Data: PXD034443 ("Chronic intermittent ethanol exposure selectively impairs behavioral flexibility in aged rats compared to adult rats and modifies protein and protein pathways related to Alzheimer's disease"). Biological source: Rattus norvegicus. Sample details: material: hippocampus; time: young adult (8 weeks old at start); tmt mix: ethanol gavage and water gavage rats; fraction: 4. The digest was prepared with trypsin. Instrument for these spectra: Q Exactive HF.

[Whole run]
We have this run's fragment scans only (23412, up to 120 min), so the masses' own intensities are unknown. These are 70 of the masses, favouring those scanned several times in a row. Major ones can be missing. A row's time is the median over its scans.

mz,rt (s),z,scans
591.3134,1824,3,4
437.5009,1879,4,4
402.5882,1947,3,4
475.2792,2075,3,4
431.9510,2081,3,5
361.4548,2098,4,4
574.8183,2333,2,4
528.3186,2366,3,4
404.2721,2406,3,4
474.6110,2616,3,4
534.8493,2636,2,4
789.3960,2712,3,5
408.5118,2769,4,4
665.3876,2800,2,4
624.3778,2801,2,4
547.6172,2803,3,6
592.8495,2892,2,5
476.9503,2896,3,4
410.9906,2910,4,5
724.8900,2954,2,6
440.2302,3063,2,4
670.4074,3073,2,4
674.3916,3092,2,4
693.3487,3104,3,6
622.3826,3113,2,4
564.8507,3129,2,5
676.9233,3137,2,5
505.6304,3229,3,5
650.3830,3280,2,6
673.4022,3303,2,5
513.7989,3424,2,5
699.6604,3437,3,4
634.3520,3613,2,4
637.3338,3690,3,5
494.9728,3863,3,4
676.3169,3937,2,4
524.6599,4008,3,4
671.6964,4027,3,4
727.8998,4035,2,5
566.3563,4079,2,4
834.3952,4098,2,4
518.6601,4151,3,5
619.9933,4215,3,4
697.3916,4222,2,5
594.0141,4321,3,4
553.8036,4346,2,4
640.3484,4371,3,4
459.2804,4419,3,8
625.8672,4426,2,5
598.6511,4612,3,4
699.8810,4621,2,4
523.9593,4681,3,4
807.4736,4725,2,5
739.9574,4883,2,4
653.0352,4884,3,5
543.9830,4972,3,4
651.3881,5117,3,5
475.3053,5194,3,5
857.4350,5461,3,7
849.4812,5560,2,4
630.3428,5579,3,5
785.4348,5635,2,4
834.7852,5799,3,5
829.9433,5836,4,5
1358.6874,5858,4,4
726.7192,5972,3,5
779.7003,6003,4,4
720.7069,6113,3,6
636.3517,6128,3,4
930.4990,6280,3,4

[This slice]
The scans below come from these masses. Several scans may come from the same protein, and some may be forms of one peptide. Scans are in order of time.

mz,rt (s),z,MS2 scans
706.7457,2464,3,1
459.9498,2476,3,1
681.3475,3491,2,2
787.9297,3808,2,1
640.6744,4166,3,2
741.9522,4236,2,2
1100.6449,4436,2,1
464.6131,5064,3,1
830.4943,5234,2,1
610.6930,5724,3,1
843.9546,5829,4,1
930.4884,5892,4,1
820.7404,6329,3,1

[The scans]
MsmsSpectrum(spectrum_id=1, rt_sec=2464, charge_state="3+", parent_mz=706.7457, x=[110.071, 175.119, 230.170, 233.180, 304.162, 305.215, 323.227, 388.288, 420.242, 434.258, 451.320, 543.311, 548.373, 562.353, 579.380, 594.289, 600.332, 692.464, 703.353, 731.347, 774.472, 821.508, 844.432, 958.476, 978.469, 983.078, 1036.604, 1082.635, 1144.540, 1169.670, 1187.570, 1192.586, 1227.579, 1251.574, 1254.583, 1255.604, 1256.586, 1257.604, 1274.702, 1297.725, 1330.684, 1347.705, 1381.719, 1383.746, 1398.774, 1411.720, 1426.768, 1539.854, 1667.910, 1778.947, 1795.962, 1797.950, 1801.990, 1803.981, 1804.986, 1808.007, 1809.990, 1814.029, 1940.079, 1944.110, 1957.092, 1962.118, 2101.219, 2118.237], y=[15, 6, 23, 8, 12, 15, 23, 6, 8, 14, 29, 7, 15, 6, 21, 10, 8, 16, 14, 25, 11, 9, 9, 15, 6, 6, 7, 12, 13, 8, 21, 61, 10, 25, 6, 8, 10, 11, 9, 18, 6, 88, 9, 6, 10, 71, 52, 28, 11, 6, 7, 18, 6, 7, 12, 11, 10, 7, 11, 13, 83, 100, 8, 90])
Suggested sequence: [TMTpro]-K[TMTpro]SEESQEIQK[TMTpro]
Confidence: 99%
Protein: Rho-associated protein kinase 2 (Rock2, Q62868)
Fragment matches: 305.22 [intact tag]; 451.32 [y1]; 562.35 [y2-NH3]; 579.38 [y2]; 692.46 [y3]; 821.51 [y4]; 1036.60 [y6]; 1082.64 [b4]; 1169.67 [b5]; 1297.73 [b6]; 1381.72 [y9]; 1398.77 [a7]; 1426.77 [b7]; 1539.85 [b8]; 1667.91 [b9]; 2118.24 [p]

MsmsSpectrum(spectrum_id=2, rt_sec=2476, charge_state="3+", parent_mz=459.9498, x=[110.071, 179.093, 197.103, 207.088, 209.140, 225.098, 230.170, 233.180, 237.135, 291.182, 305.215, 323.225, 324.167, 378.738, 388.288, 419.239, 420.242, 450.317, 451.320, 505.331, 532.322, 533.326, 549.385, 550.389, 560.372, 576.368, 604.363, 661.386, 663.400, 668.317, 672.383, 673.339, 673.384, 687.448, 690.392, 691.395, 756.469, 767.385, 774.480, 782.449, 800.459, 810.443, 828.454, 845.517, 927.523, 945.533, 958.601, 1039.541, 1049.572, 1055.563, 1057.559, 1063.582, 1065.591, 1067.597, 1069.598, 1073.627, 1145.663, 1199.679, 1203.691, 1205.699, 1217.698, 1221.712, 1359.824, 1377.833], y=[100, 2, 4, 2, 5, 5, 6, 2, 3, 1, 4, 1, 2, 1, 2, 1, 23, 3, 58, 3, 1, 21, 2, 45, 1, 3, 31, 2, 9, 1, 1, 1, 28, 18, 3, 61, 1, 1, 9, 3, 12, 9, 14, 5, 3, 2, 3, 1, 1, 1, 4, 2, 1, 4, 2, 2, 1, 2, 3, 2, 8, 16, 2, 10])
Suggested sequence: [TMTpro]-DIASHVK[TMTpro]
Confidence: 99%
Protein: Plexin-A4 (Plxna4, D3ZES7)
Fragment matches: 110.07 [imm(H)]; 197.10 [int(SH-CO)]; 207.09 [int(SH-H2O)]; 209.14 [int(HV-CO)]; 225.10 [int(SH)]; 237.14 [int(HV)]; 305.22 [intact tag]; 324.17 [int(SHV)]; 378.74 [y4-H2O++]; 420.24 [b1]; 451.32 [y1]; 505.33 [a2]; 533.33 [b2]; 550.39 [y2]; 576.37 [a3]; 604.36 [b3]; 663.40 [a4]; 673.38 [b4-H2O]; 687.45 [y3]; 691.40 [b4]; 756.47 [y4-H2O]; 774.48 [y4]; 800.46 [a5]; 810.44 [b5-H2O]; 828.45 [b5]; 845.52 [y5]; 927.52 [b6]; 958.60 [y6]; 1377.83 [p]

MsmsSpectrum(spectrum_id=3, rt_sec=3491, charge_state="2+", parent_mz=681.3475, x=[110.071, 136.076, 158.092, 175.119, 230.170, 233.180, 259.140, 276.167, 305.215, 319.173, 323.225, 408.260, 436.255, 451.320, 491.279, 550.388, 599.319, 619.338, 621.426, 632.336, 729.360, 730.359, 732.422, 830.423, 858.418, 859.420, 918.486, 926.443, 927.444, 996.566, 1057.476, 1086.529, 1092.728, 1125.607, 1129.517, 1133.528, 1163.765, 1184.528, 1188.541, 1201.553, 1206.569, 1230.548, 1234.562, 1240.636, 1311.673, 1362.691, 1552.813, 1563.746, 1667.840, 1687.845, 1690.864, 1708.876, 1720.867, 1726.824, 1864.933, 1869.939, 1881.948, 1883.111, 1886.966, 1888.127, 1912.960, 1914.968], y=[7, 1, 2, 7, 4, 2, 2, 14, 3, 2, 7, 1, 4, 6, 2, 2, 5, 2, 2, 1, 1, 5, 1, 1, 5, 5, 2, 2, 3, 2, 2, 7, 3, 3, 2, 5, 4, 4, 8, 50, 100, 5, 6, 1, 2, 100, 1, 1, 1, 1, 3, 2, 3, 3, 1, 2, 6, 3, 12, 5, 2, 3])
Suggested sequence: [TMTpro]-MYMQVETR
Confidence: 90%
Protein: Cytochrome b-245 chaperone 1 (Cybc1, Q6AYA6)
Fragment matches: 136.08 [imm(Y)]; 158.09 [y1-NH3]; 175.12 [y1]; 259.14 [y2-NH3]; 276.17 [y2]; 305.22 [intact tag]; 408.26 [a1]; 436.26 [b1]; 599.32 [b2]; 632.34 [y5]; 730.36 [b3]; 830.42 [a4]; 858.42 [b4]; 859.42 [b4 isotope]; 926.44 [y7]; 1086.53 [b6]

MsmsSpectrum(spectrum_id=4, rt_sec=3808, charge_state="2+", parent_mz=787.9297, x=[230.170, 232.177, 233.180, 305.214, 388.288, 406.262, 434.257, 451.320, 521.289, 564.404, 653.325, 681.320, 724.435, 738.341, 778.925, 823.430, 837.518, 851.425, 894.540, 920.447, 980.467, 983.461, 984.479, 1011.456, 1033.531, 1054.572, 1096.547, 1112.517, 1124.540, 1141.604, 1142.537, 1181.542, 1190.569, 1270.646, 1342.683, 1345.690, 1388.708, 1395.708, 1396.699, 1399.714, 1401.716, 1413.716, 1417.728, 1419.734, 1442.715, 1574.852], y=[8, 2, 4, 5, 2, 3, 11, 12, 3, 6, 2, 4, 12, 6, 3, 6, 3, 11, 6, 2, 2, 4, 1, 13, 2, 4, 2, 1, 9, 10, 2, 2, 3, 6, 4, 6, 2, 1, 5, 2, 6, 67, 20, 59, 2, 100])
Suggested sequence: [TMTpro]-ESC[Carbamidomethyl]GLC[Carbamidomethyl]LK[TMTpro]
Confidence: 99%
Protein: Plexin-A4 (Plxna4, D3ZES7)
Fragment matches: 305.21 [intact tag]; 406.26 [a1]; 434.26 [b1]; 451.32 [y1]; 521.29 [b2]; 564.40 [y2]; 653.33 [a3]; 681.32 [b3]; 724.44 [y3]; 738.34 [b4]; 778.93 [p-H2O++]; 823.43 [a5]; 837.52 [y4]; 851.43 [b5]; 894.54 [y5]; 983.46 [a6]; 1011.46 [b6]; 1054.57 [y6]; 1096.55 [a7]; 1124.54 [b7]; 1141.60 [y7]; 1574.85 [p]

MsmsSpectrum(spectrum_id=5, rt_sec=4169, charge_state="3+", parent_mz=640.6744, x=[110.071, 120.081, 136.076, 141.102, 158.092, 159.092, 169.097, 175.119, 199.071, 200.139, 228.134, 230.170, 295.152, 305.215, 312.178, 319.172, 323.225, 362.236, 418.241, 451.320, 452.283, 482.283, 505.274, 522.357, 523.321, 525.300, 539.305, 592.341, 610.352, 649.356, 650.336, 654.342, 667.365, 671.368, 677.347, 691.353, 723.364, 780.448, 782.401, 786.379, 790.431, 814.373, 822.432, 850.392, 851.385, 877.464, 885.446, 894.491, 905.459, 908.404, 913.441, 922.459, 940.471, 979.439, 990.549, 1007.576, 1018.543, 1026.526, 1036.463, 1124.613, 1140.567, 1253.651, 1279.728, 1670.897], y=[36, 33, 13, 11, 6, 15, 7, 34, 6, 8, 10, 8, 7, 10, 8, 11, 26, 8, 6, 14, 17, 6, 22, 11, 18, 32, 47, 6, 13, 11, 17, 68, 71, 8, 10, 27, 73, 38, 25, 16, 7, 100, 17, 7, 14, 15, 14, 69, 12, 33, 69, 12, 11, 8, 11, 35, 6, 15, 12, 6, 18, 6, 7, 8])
Suggested sequence: [TMTpro]-GYEC[Carbamidomethyl]VLNIQGAVHR
Confidence: 99%
Protein: a variant or close relative of Plexin-A4 (Plxna4, D3ZES7)
Fragment matches: 110.07 [imm(H)]; 136.08 [imm(Y)]; 158.09 [y1-NH3]; 175.12 [y1]; 200.14 [int(LN-CO)]; 228.13 [int(LN)]; 295.15 [y2-NH3]; 305.22 [intact tag]; 312.18 [y2]; 362.24 [b1]; 482.28 [y4]; 525.30 [b2]; 539.31 [y5]; 650.34 [y6-NH3]; 654.34 [b3]; 667.37 [y6]; 780.45 [y7]; 786.38 [a4]; 814.37 [b4]; 877.46 [y8-NH3]; 885.45 [a5]; 894.49 [y8]; 913.44 [b5]; 990.55 [y9-NH3]; 1007.58 [y9]; 1026.53 [b6]; 1140.57 [b7]; 1253.65 [b8]

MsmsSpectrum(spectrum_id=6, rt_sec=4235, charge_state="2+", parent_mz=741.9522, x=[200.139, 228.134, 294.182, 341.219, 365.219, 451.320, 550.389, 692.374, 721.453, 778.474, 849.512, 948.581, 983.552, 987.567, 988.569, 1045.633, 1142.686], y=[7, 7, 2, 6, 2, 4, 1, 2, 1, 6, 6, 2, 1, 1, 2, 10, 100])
Suggested sequence: NLIPPVAGGNVK[TMTpro]
Confidence: 99%
Protein: Plexin-A4 (Plxna4, D3ZES7)
Fragment matches: 200.14 [a2]; 228.13 [b2]; 294.18 [int(PPV)]; 341.22 [b3]; 365.22 [int(PPVA)]; 451.32 [y1]; 550.39 [y2]; 721.45 [y4]; 778.47 [y5]; 849.51 [y6]; 948.58 [y7]; 1045.63 [y8]; 1142.69 [y9]

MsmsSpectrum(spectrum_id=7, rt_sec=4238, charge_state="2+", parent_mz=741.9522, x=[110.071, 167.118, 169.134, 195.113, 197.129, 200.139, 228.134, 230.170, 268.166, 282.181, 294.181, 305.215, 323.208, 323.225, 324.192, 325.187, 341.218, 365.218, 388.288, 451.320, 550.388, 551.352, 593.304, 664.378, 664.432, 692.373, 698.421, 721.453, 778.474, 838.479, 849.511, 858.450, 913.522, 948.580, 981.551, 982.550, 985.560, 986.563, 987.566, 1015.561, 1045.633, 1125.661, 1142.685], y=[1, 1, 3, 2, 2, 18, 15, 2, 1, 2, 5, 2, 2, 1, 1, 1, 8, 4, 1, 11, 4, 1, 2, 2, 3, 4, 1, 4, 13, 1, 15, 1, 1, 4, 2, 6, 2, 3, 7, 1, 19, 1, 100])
The same precursor as scan 6 and at about the same time. Recurring here: that scan's y1, y2, y4, y5, y6, y7, y8 and y9.
Suggested sequence: NLIPPVAGGNVK[TMTpro]
Confidence: 99%
Protein: Plexin-A4 (Plxna4, D3ZES7)
Fragment matches: 167.12 [int(PP-CO)]; 169.13 [int(PV-CO)]; 195.11 [int(PP)]; 197.13 [int(PV)]; 200.14 [a2]; 228.13 [b2]; 268.17 [int(PVA)]; 294.18 [int(PPV)]; 305.22 [intact tag]; 323.21 [b3-H2O]; 324.19 [b3-NH3]; 325.19 [int(PVAG)]; 341.22 [b3]; 365.22 [int(PPVA)]; 451.32 [y1]; 550.39 [y2]; 664.43 [y3]; 721.45 [y4]; 778.47 [y5]; 849.51 [y6]; 948.58 [y7]; 1015.56 [b11-NH3]; 1045.63 [y8]; 1125.66 [y9-NH3]; 1142.69 [y9]

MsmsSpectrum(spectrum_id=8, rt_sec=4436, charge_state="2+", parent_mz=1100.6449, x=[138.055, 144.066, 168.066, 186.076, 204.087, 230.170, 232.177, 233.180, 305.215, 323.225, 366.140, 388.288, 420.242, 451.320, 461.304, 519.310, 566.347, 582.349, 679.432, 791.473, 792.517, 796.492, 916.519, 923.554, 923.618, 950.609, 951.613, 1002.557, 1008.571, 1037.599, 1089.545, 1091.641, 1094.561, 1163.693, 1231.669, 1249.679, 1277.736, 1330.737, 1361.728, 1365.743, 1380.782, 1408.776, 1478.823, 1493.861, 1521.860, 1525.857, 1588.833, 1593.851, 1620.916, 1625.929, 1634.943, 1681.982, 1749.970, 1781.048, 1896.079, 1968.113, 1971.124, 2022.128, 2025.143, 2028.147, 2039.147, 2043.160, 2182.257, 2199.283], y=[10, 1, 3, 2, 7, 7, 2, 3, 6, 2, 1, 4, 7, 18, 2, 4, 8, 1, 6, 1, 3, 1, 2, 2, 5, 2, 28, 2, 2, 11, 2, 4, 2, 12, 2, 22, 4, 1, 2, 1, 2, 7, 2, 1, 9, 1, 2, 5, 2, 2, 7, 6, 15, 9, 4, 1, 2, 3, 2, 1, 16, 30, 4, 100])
Suggested sequence: [TMTpro]-DVK[TMTpro]PDNMLLDK[TMTpro]
Confidence: 99%
Protein: Rho-associated protein kinase 2 (Rock2, Q62868) (or a close relative)
Fragment matches: 305.22 [intact tag]; 420.24 [b1]; 451.32 [y1]; 519.31 [b2]; 566.35 [y2]; 582.35 [b5++]; 679.43 [y3]; 792.52 [y4]; 923.55 [y5]; 923.62 [a3]; 951.61 [b3]; 1037.60 [y6]; 1091.64 [p-H2O++]; 1163.69 [b5]; 1231.67 [y8-H2O]; 1249.68 [y8]; 1277.74 [b6]; 1380.78 [a7]; 1408.78 [b7]; 1493.86 [a8]; 1521.86 [b8]; 1634.94 [b9]; 1681.98 [y9]; 1749.97 [b10]; 1781.05 [y10]

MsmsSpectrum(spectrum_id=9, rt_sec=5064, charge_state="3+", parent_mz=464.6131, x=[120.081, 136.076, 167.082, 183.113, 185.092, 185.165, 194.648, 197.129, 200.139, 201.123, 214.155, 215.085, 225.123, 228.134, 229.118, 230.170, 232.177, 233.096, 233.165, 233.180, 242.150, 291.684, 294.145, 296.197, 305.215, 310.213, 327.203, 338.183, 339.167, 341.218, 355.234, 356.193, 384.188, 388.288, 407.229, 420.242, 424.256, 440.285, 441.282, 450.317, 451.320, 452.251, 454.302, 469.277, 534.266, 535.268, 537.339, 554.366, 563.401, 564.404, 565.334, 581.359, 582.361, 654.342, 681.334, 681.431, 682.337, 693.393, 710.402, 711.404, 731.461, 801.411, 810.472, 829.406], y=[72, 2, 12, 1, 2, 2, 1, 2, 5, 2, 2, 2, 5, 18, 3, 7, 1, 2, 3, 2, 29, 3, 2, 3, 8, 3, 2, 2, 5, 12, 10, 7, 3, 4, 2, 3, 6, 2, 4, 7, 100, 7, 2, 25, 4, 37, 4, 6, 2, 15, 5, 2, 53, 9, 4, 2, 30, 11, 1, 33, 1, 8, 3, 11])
Suggested sequence: LQLNIVEMK[TMTpro]
Confidence: 99%
Protein: N(G),N(G)-dimethylarginine dimethylaminohydrolase 1 (Ddah1, O08557)
Fragment matches: 200.14 [int(LN-CO)]; 201.12 [int(VE-CO)]; 214.16 [a2]; 225.12 [b2-NH3]; 228.13 [int(LN)]; 229.12 [int(VE)]; 242.15 [b2]; 291.68 [y2++]; 305.22 [intact tag]; 327.20 [int(NIV)]; 341.22 [int(LNI)]; 355.23 [b3]; 356.19 [int(QLN)]; 440.29 [int(LNIV)]; 441.28 [a4]; 451.32 [y1]; 452.25 [b4-NH3]; 469.28 [b4]; 554.37 [a5]; 565.33 [b5-NH3]; 582.36 [b5]; 681.43 [b6]; 693.39 [y3-H2O]; 711.40 [y3]; 810.47 [b7]

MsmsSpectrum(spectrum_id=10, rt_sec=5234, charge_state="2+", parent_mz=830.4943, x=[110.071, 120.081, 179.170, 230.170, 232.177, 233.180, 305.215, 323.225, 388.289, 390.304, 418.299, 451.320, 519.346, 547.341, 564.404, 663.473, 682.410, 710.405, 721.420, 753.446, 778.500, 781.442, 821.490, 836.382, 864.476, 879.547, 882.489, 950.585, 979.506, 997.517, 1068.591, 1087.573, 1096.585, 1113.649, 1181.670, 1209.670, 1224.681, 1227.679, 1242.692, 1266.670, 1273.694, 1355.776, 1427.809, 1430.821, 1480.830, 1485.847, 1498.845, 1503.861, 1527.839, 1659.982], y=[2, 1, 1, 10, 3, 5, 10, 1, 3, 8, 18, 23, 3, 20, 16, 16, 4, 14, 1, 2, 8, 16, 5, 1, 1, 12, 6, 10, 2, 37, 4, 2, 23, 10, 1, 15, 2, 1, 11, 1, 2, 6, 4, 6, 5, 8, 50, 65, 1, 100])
Suggested sequence: [TMTpro]-LEYATDVLK[TMTpro]
Confidence: 99%
Protein: Plexin-A4 (Plxna4, D3ZES7)
Fragment matches: 305.22 [intact tag]; 390.30 [a1]; 418.30 [b1]; 451.32 [y1]; 519.35 [a2]; 547.34 [b2]; 564.40 [y2]; 663.47 [y3]; 682.41 [a3]; 710.41 [b3]; 753.45 [a4]; 778.50 [y4]; 781.44 [b4]; 821.49 [p-H2O++]; 864.48 [b5-H2O]; 879.55 [y5]; 882.49 [b5]; 950.59 [y6]; 979.51 [b6-H2O]; 997.52 [b6]; 1068.59 [a7]; 1096.59 [b7]; 1113.65 [y7]; 1181.67 [a8]; 1209.67 [b8]; 1224.68 [y8-H2O]; 1242.69 [y8]; 1659.98 [p]

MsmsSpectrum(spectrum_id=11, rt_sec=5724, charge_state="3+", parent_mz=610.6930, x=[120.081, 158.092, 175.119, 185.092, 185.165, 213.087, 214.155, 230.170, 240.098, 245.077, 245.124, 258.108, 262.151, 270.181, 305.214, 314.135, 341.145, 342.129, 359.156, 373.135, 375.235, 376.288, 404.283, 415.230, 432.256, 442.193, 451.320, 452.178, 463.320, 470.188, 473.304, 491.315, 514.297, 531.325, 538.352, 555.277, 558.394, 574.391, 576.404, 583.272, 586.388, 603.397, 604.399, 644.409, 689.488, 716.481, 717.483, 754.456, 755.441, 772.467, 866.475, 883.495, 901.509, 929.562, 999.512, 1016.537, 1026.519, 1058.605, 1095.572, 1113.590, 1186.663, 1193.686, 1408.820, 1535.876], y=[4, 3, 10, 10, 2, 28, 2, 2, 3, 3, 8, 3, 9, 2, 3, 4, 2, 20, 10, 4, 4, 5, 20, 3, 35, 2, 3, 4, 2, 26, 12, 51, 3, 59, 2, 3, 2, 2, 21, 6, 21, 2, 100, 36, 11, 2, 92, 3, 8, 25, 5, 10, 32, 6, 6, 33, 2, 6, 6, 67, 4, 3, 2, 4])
Suggested sequence: [TMTpro]-VSLLPDEQIVGISR
Confidence: 99%
Protein: Synaptotagmin-12 (Syt12, P97610)
Fragment matches: 158.09 [y1-NH3]; 175.12 [y1]; 185.09 [int(PD-CO)]; 213.09 [int(PD)]; 240.10 [int(EQ-H2O)]; 245.08 [int(DE)]; 245.12 [y2-NH3]; 258.11 [int(EQ)]; 262.15 [y2]; 270.18 [int(IVG)]; 305.21 [intact tag]; 342.13 [int(PDE)]; 373.14 [int(DEQ)]; 375.24 [y3]; 376.29 [a1]; 404.28 [b1]; 415.23 [y4-NH3]; 432.26 [y4]; 463.32 [a2]; 470.19 [int(PDEQ)]; 473.30 [b2-H2O]; 491.32 [b2]; 514.30 [y5-NH3]; 531.33 [y5]; 576.40 [a3]; 583.27 [int(PDEQI)]; 586.39 [b3-H2O]; 604.40 [b3]; 644.41 [y6]; 689.49 [a4]; 717.48 [b4]; 754.46 [y7-H2O]; 755.44 [y7-NH3]; 772.47 [y7]; 883.50 [y8-H2O]; 901.51 [y8]; 929.56 [b6]; 999.51 [y9-NH3]; 1016.54 [y9]; 1058.61 [b7]; 1095.57 [y10-H2O]; 1113.59 [y10]; 1186.66 [b8]

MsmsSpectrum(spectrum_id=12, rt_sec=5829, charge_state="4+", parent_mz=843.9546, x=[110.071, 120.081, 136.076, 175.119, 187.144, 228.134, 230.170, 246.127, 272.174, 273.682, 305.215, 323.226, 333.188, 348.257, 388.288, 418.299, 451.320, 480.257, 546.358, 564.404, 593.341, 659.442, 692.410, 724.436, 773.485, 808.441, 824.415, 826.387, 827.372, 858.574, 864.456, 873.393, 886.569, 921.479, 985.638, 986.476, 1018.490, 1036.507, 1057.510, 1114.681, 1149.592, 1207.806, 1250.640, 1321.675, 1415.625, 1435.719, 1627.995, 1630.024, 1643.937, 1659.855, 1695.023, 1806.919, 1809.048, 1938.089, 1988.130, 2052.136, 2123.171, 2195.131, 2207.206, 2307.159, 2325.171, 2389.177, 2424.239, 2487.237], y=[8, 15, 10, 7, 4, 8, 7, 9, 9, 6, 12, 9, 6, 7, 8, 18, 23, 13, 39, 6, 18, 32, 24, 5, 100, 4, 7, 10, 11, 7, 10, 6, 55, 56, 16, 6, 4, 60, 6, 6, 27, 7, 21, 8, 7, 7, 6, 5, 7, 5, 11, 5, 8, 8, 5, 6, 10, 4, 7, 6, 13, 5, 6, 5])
Suggested sequence: [TMTpro]-LQLNIVEM[Oxidation]K[TMTpro]DENATLDGGDVLFTGR
Confidence: 99%
Protein: N(G),N(G)-dimethylarginine dimethylaminohydrolase 1 (Ddah1, O08557)
Fragment matches: 120.08 [imm(F)]; 175.12 [y1]; 228.13 [int(LN)]; 305.22 [intact tag]; 333.19 [y3]; 418.30 [b1]; 480.26 [y4]; 546.36 [b2]; 593.34 [y5]; 659.44 [b3]; 692.41 [y6]; 773.49 [b4]; 824.42 [int(EM[Oxidation]K[TMTpro]D)]; 858.57 [a5]; 864.46 [y8]; 886.57 [b5]; 921.48 [y9]; 985.64 [b6]; 1018.49 [y10-H2O]; 1036.51 [y10]; 1114.68 [b7]; 1149.59 [y11]; 1250.64 [y12]; 1321.68 [y13]; 1435.72 [y14]; 1630.02 [b9-CH4SO]; 1809.05 [b10]; 1938.09 [b11]; 1988.13 [b12-CH4SO]; 2052.14 [b12]; 2123.17 [b13]; 2195.13 [y18-CH4SO]; 2207.21 [b14-NH3]; 2487.24 [y20]

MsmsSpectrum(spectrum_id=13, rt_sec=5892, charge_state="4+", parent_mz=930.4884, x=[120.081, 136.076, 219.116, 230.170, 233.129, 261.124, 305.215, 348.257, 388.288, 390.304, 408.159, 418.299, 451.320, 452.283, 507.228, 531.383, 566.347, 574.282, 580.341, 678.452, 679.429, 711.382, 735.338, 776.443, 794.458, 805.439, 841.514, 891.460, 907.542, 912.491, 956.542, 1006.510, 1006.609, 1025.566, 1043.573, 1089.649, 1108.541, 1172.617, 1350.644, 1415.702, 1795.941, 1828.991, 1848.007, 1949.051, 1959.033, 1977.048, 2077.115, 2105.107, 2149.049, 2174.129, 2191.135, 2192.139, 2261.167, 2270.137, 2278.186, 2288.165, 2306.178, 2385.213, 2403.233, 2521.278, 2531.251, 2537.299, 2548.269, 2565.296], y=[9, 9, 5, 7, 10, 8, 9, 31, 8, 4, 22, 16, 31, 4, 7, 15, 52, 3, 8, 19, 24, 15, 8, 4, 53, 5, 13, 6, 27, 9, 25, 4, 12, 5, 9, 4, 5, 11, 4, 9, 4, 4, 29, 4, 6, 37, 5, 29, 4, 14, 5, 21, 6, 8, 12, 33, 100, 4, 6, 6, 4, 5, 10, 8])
Suggested sequence: [TMTpro]-ILFYDSEQDK[TMTpro]EQSNPYM[Oxidation]VLDIDK[TMTpro]
Confidence: 99%
Protein: Rho-associated protein kinase 2 (Rock2, Q62868)
Fragment matches: 120.08 [imm(F)]; 136.08 [imm(Y)]; 233.13 [int(PY-CO)]; 261.12 [int(PY)]; 305.22 [intact tag]; 390.30 [a1]; 408.16 [int(PYM[Oxidation])]; 418.30 [b1]; 451.32 [y1]; 507.23 [int(PYM[Oxidation]V)]; 531.38 [b2]; 566.35 [y2]; 678.45 [b3]; 679.43 [y3]; 735.34 [int(PYM[Oxidation]VLD)]; 776.44 [y4-H2O]; 794.46 [y4]; 805.44 [int(EQDK[TMTpro])]; 841.51 [b4]; 907.54 [y5]; 956.54 [b5]; 1006.61 [y6]; 1025.57 [b6-H2O]; 1043.57 [b6]; 1089.65 [y7-CH4SO]; 1172.62 [b7]; 1415.70 [b9]; 1848.01 [b10]; 1949.05 [a11]; 1959.03 [b11-H2O]; 1977.05 [b11]; 2077.12 [a12]; 2105.11 [b12]; 2174.13 [b13-H2O]; 2192.14 [b13]; 2278.19 [a14]; 2288.17 [b14-H2O]; 2306.18 [b14]; 2385.21 [b15-H2O]; 2403.23 [b15]; 2548.27 [b16-H2O]

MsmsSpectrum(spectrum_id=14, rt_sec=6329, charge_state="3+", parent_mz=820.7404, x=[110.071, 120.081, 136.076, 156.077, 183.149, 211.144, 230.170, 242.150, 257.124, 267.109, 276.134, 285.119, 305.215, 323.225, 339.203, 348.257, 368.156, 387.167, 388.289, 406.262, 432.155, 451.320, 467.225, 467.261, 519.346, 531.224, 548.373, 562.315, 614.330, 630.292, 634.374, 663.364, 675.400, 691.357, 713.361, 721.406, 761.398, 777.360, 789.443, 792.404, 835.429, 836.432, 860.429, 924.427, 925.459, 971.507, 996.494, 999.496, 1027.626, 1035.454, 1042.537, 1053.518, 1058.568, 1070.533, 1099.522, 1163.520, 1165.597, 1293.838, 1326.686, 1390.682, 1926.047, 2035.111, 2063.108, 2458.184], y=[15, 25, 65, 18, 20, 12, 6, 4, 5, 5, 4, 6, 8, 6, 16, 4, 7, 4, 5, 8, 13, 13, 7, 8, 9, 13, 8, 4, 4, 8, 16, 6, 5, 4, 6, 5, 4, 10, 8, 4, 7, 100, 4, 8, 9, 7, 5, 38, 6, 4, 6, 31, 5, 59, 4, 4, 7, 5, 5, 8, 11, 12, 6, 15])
Suggested sequence: [TMTpro]-TLDSDYAPLQQFFVVM[Oxidation]EH
Confidence: 99%
Protein: Protein RUFY3 (Rufy3, Q5FVJ0)
Fragment matches: 110.07 [imm(H)]; 120.08 [imm(F)]; 136.08 [imm(Y)]; 156.08 [y1]; 183.15 [int(PL-CO)]; 211.14 [int(PL)]; 242.15 [int(LQ)]; 257.12 [int(QQ)]; 267.11 [y2-H2O]; 276.13 [int(QF)]; 285.12 [y2]; 305.22 [intact tag]; 339.20 [int(PLQ)]; 368.16 [y3-CH4SO]; 406.26 [b1]; 432.16 [y3]; 467.23 [y4-CH4SO]; 467.26 [int(PLQQ)]; 519.35 [b2]; 531.22 [y4]; 614.33 [int(PLQQF)]; 630.29 [y5]; 634.37 [b3]; 713.36 [y6-CH4SO]; 721.41 [b4]; 761.40 [int(PLQQFF)]; 777.36 [y6]; 836.43 [b5]; 860.43 [y7-CH4SO]; 924.43 [y7]; 971.51 [a6]; 999.50 [b6]; 1035.45 [y8-NH3]; 1042.54 [a7]; 1070.53 [b7]; 1163.52 [y9-NH3]; 1326.69 [y11-CH4SO]; 1390.68 [y11]

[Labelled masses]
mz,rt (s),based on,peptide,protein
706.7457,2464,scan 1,[TMTpro]-K[TMTpro]SEESQEIQK[TMTpro],Rock2
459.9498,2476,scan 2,[TMTpro]-DIASHVK[TMTpro],Plxna4
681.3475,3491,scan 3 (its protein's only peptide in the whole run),[TMTpro]-MYMQVETR,Cybc1 (rests on one peptide)
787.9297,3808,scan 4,[TMTpro]-ESC[Carbamidomethyl]GLC[Carbamidomethyl]LK[TMTpro],Plxna4
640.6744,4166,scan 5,[TMTpro]-GYEC[Carbamidomethyl]VLNIQGAVHR,a variant or close relative of Plxna4
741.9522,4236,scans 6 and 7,NLIPPVAGGNVK[TMTpro],Plxna4
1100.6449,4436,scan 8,[TMTpro]-DVK[TMTpro]PDNMLLDK[TMTpro],Rock2 (or a close relative)
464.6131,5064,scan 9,LQLNIVEMK[TMTpro],Ddah1
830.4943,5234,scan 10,[TMTpro]-LEYATDVLK[TMTpro],Plxna4
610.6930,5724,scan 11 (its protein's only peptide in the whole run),[TMTpro]-VSLLPDEQIVGISR,Syt12 (rests on one peptide)
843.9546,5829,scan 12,[TMTpro]-LQLNIVEM[Oxidation]K[TMTpro]DENATLDGGDVLFTGR,Ddah1
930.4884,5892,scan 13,[TMTpro]-ILFYDSEQDK[TMTpro]EQSNPYM[Oxidation]VLDIDK[TMTpro],Rock2
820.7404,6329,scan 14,[TMTpro]-TLDSDYAPLQQFFVVM[Oxidation]EH,Rufy3

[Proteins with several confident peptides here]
- Scans 1, 8 and 13: 3 peptides of Rho-associated protein kinase 2 (Rock2, Q62868). These scans cover residues 214-224, 438-447 and 1182-1204 of its 1388 residues. 1 of the peptides could also come from a close relative.
- Scans 2, 4, 5, 6, 7 and 10: 5 peptides of Plexin-A4 (Plxna4, D3ZES7) or of its close relatives.
- Scans 9 and 12: 2 peptides of N(G),N(G)-dimethylarginine dimethylaminohydrolase 1 (Ddah1, O08557). These scans cover residues 112-136 of its 285 residues.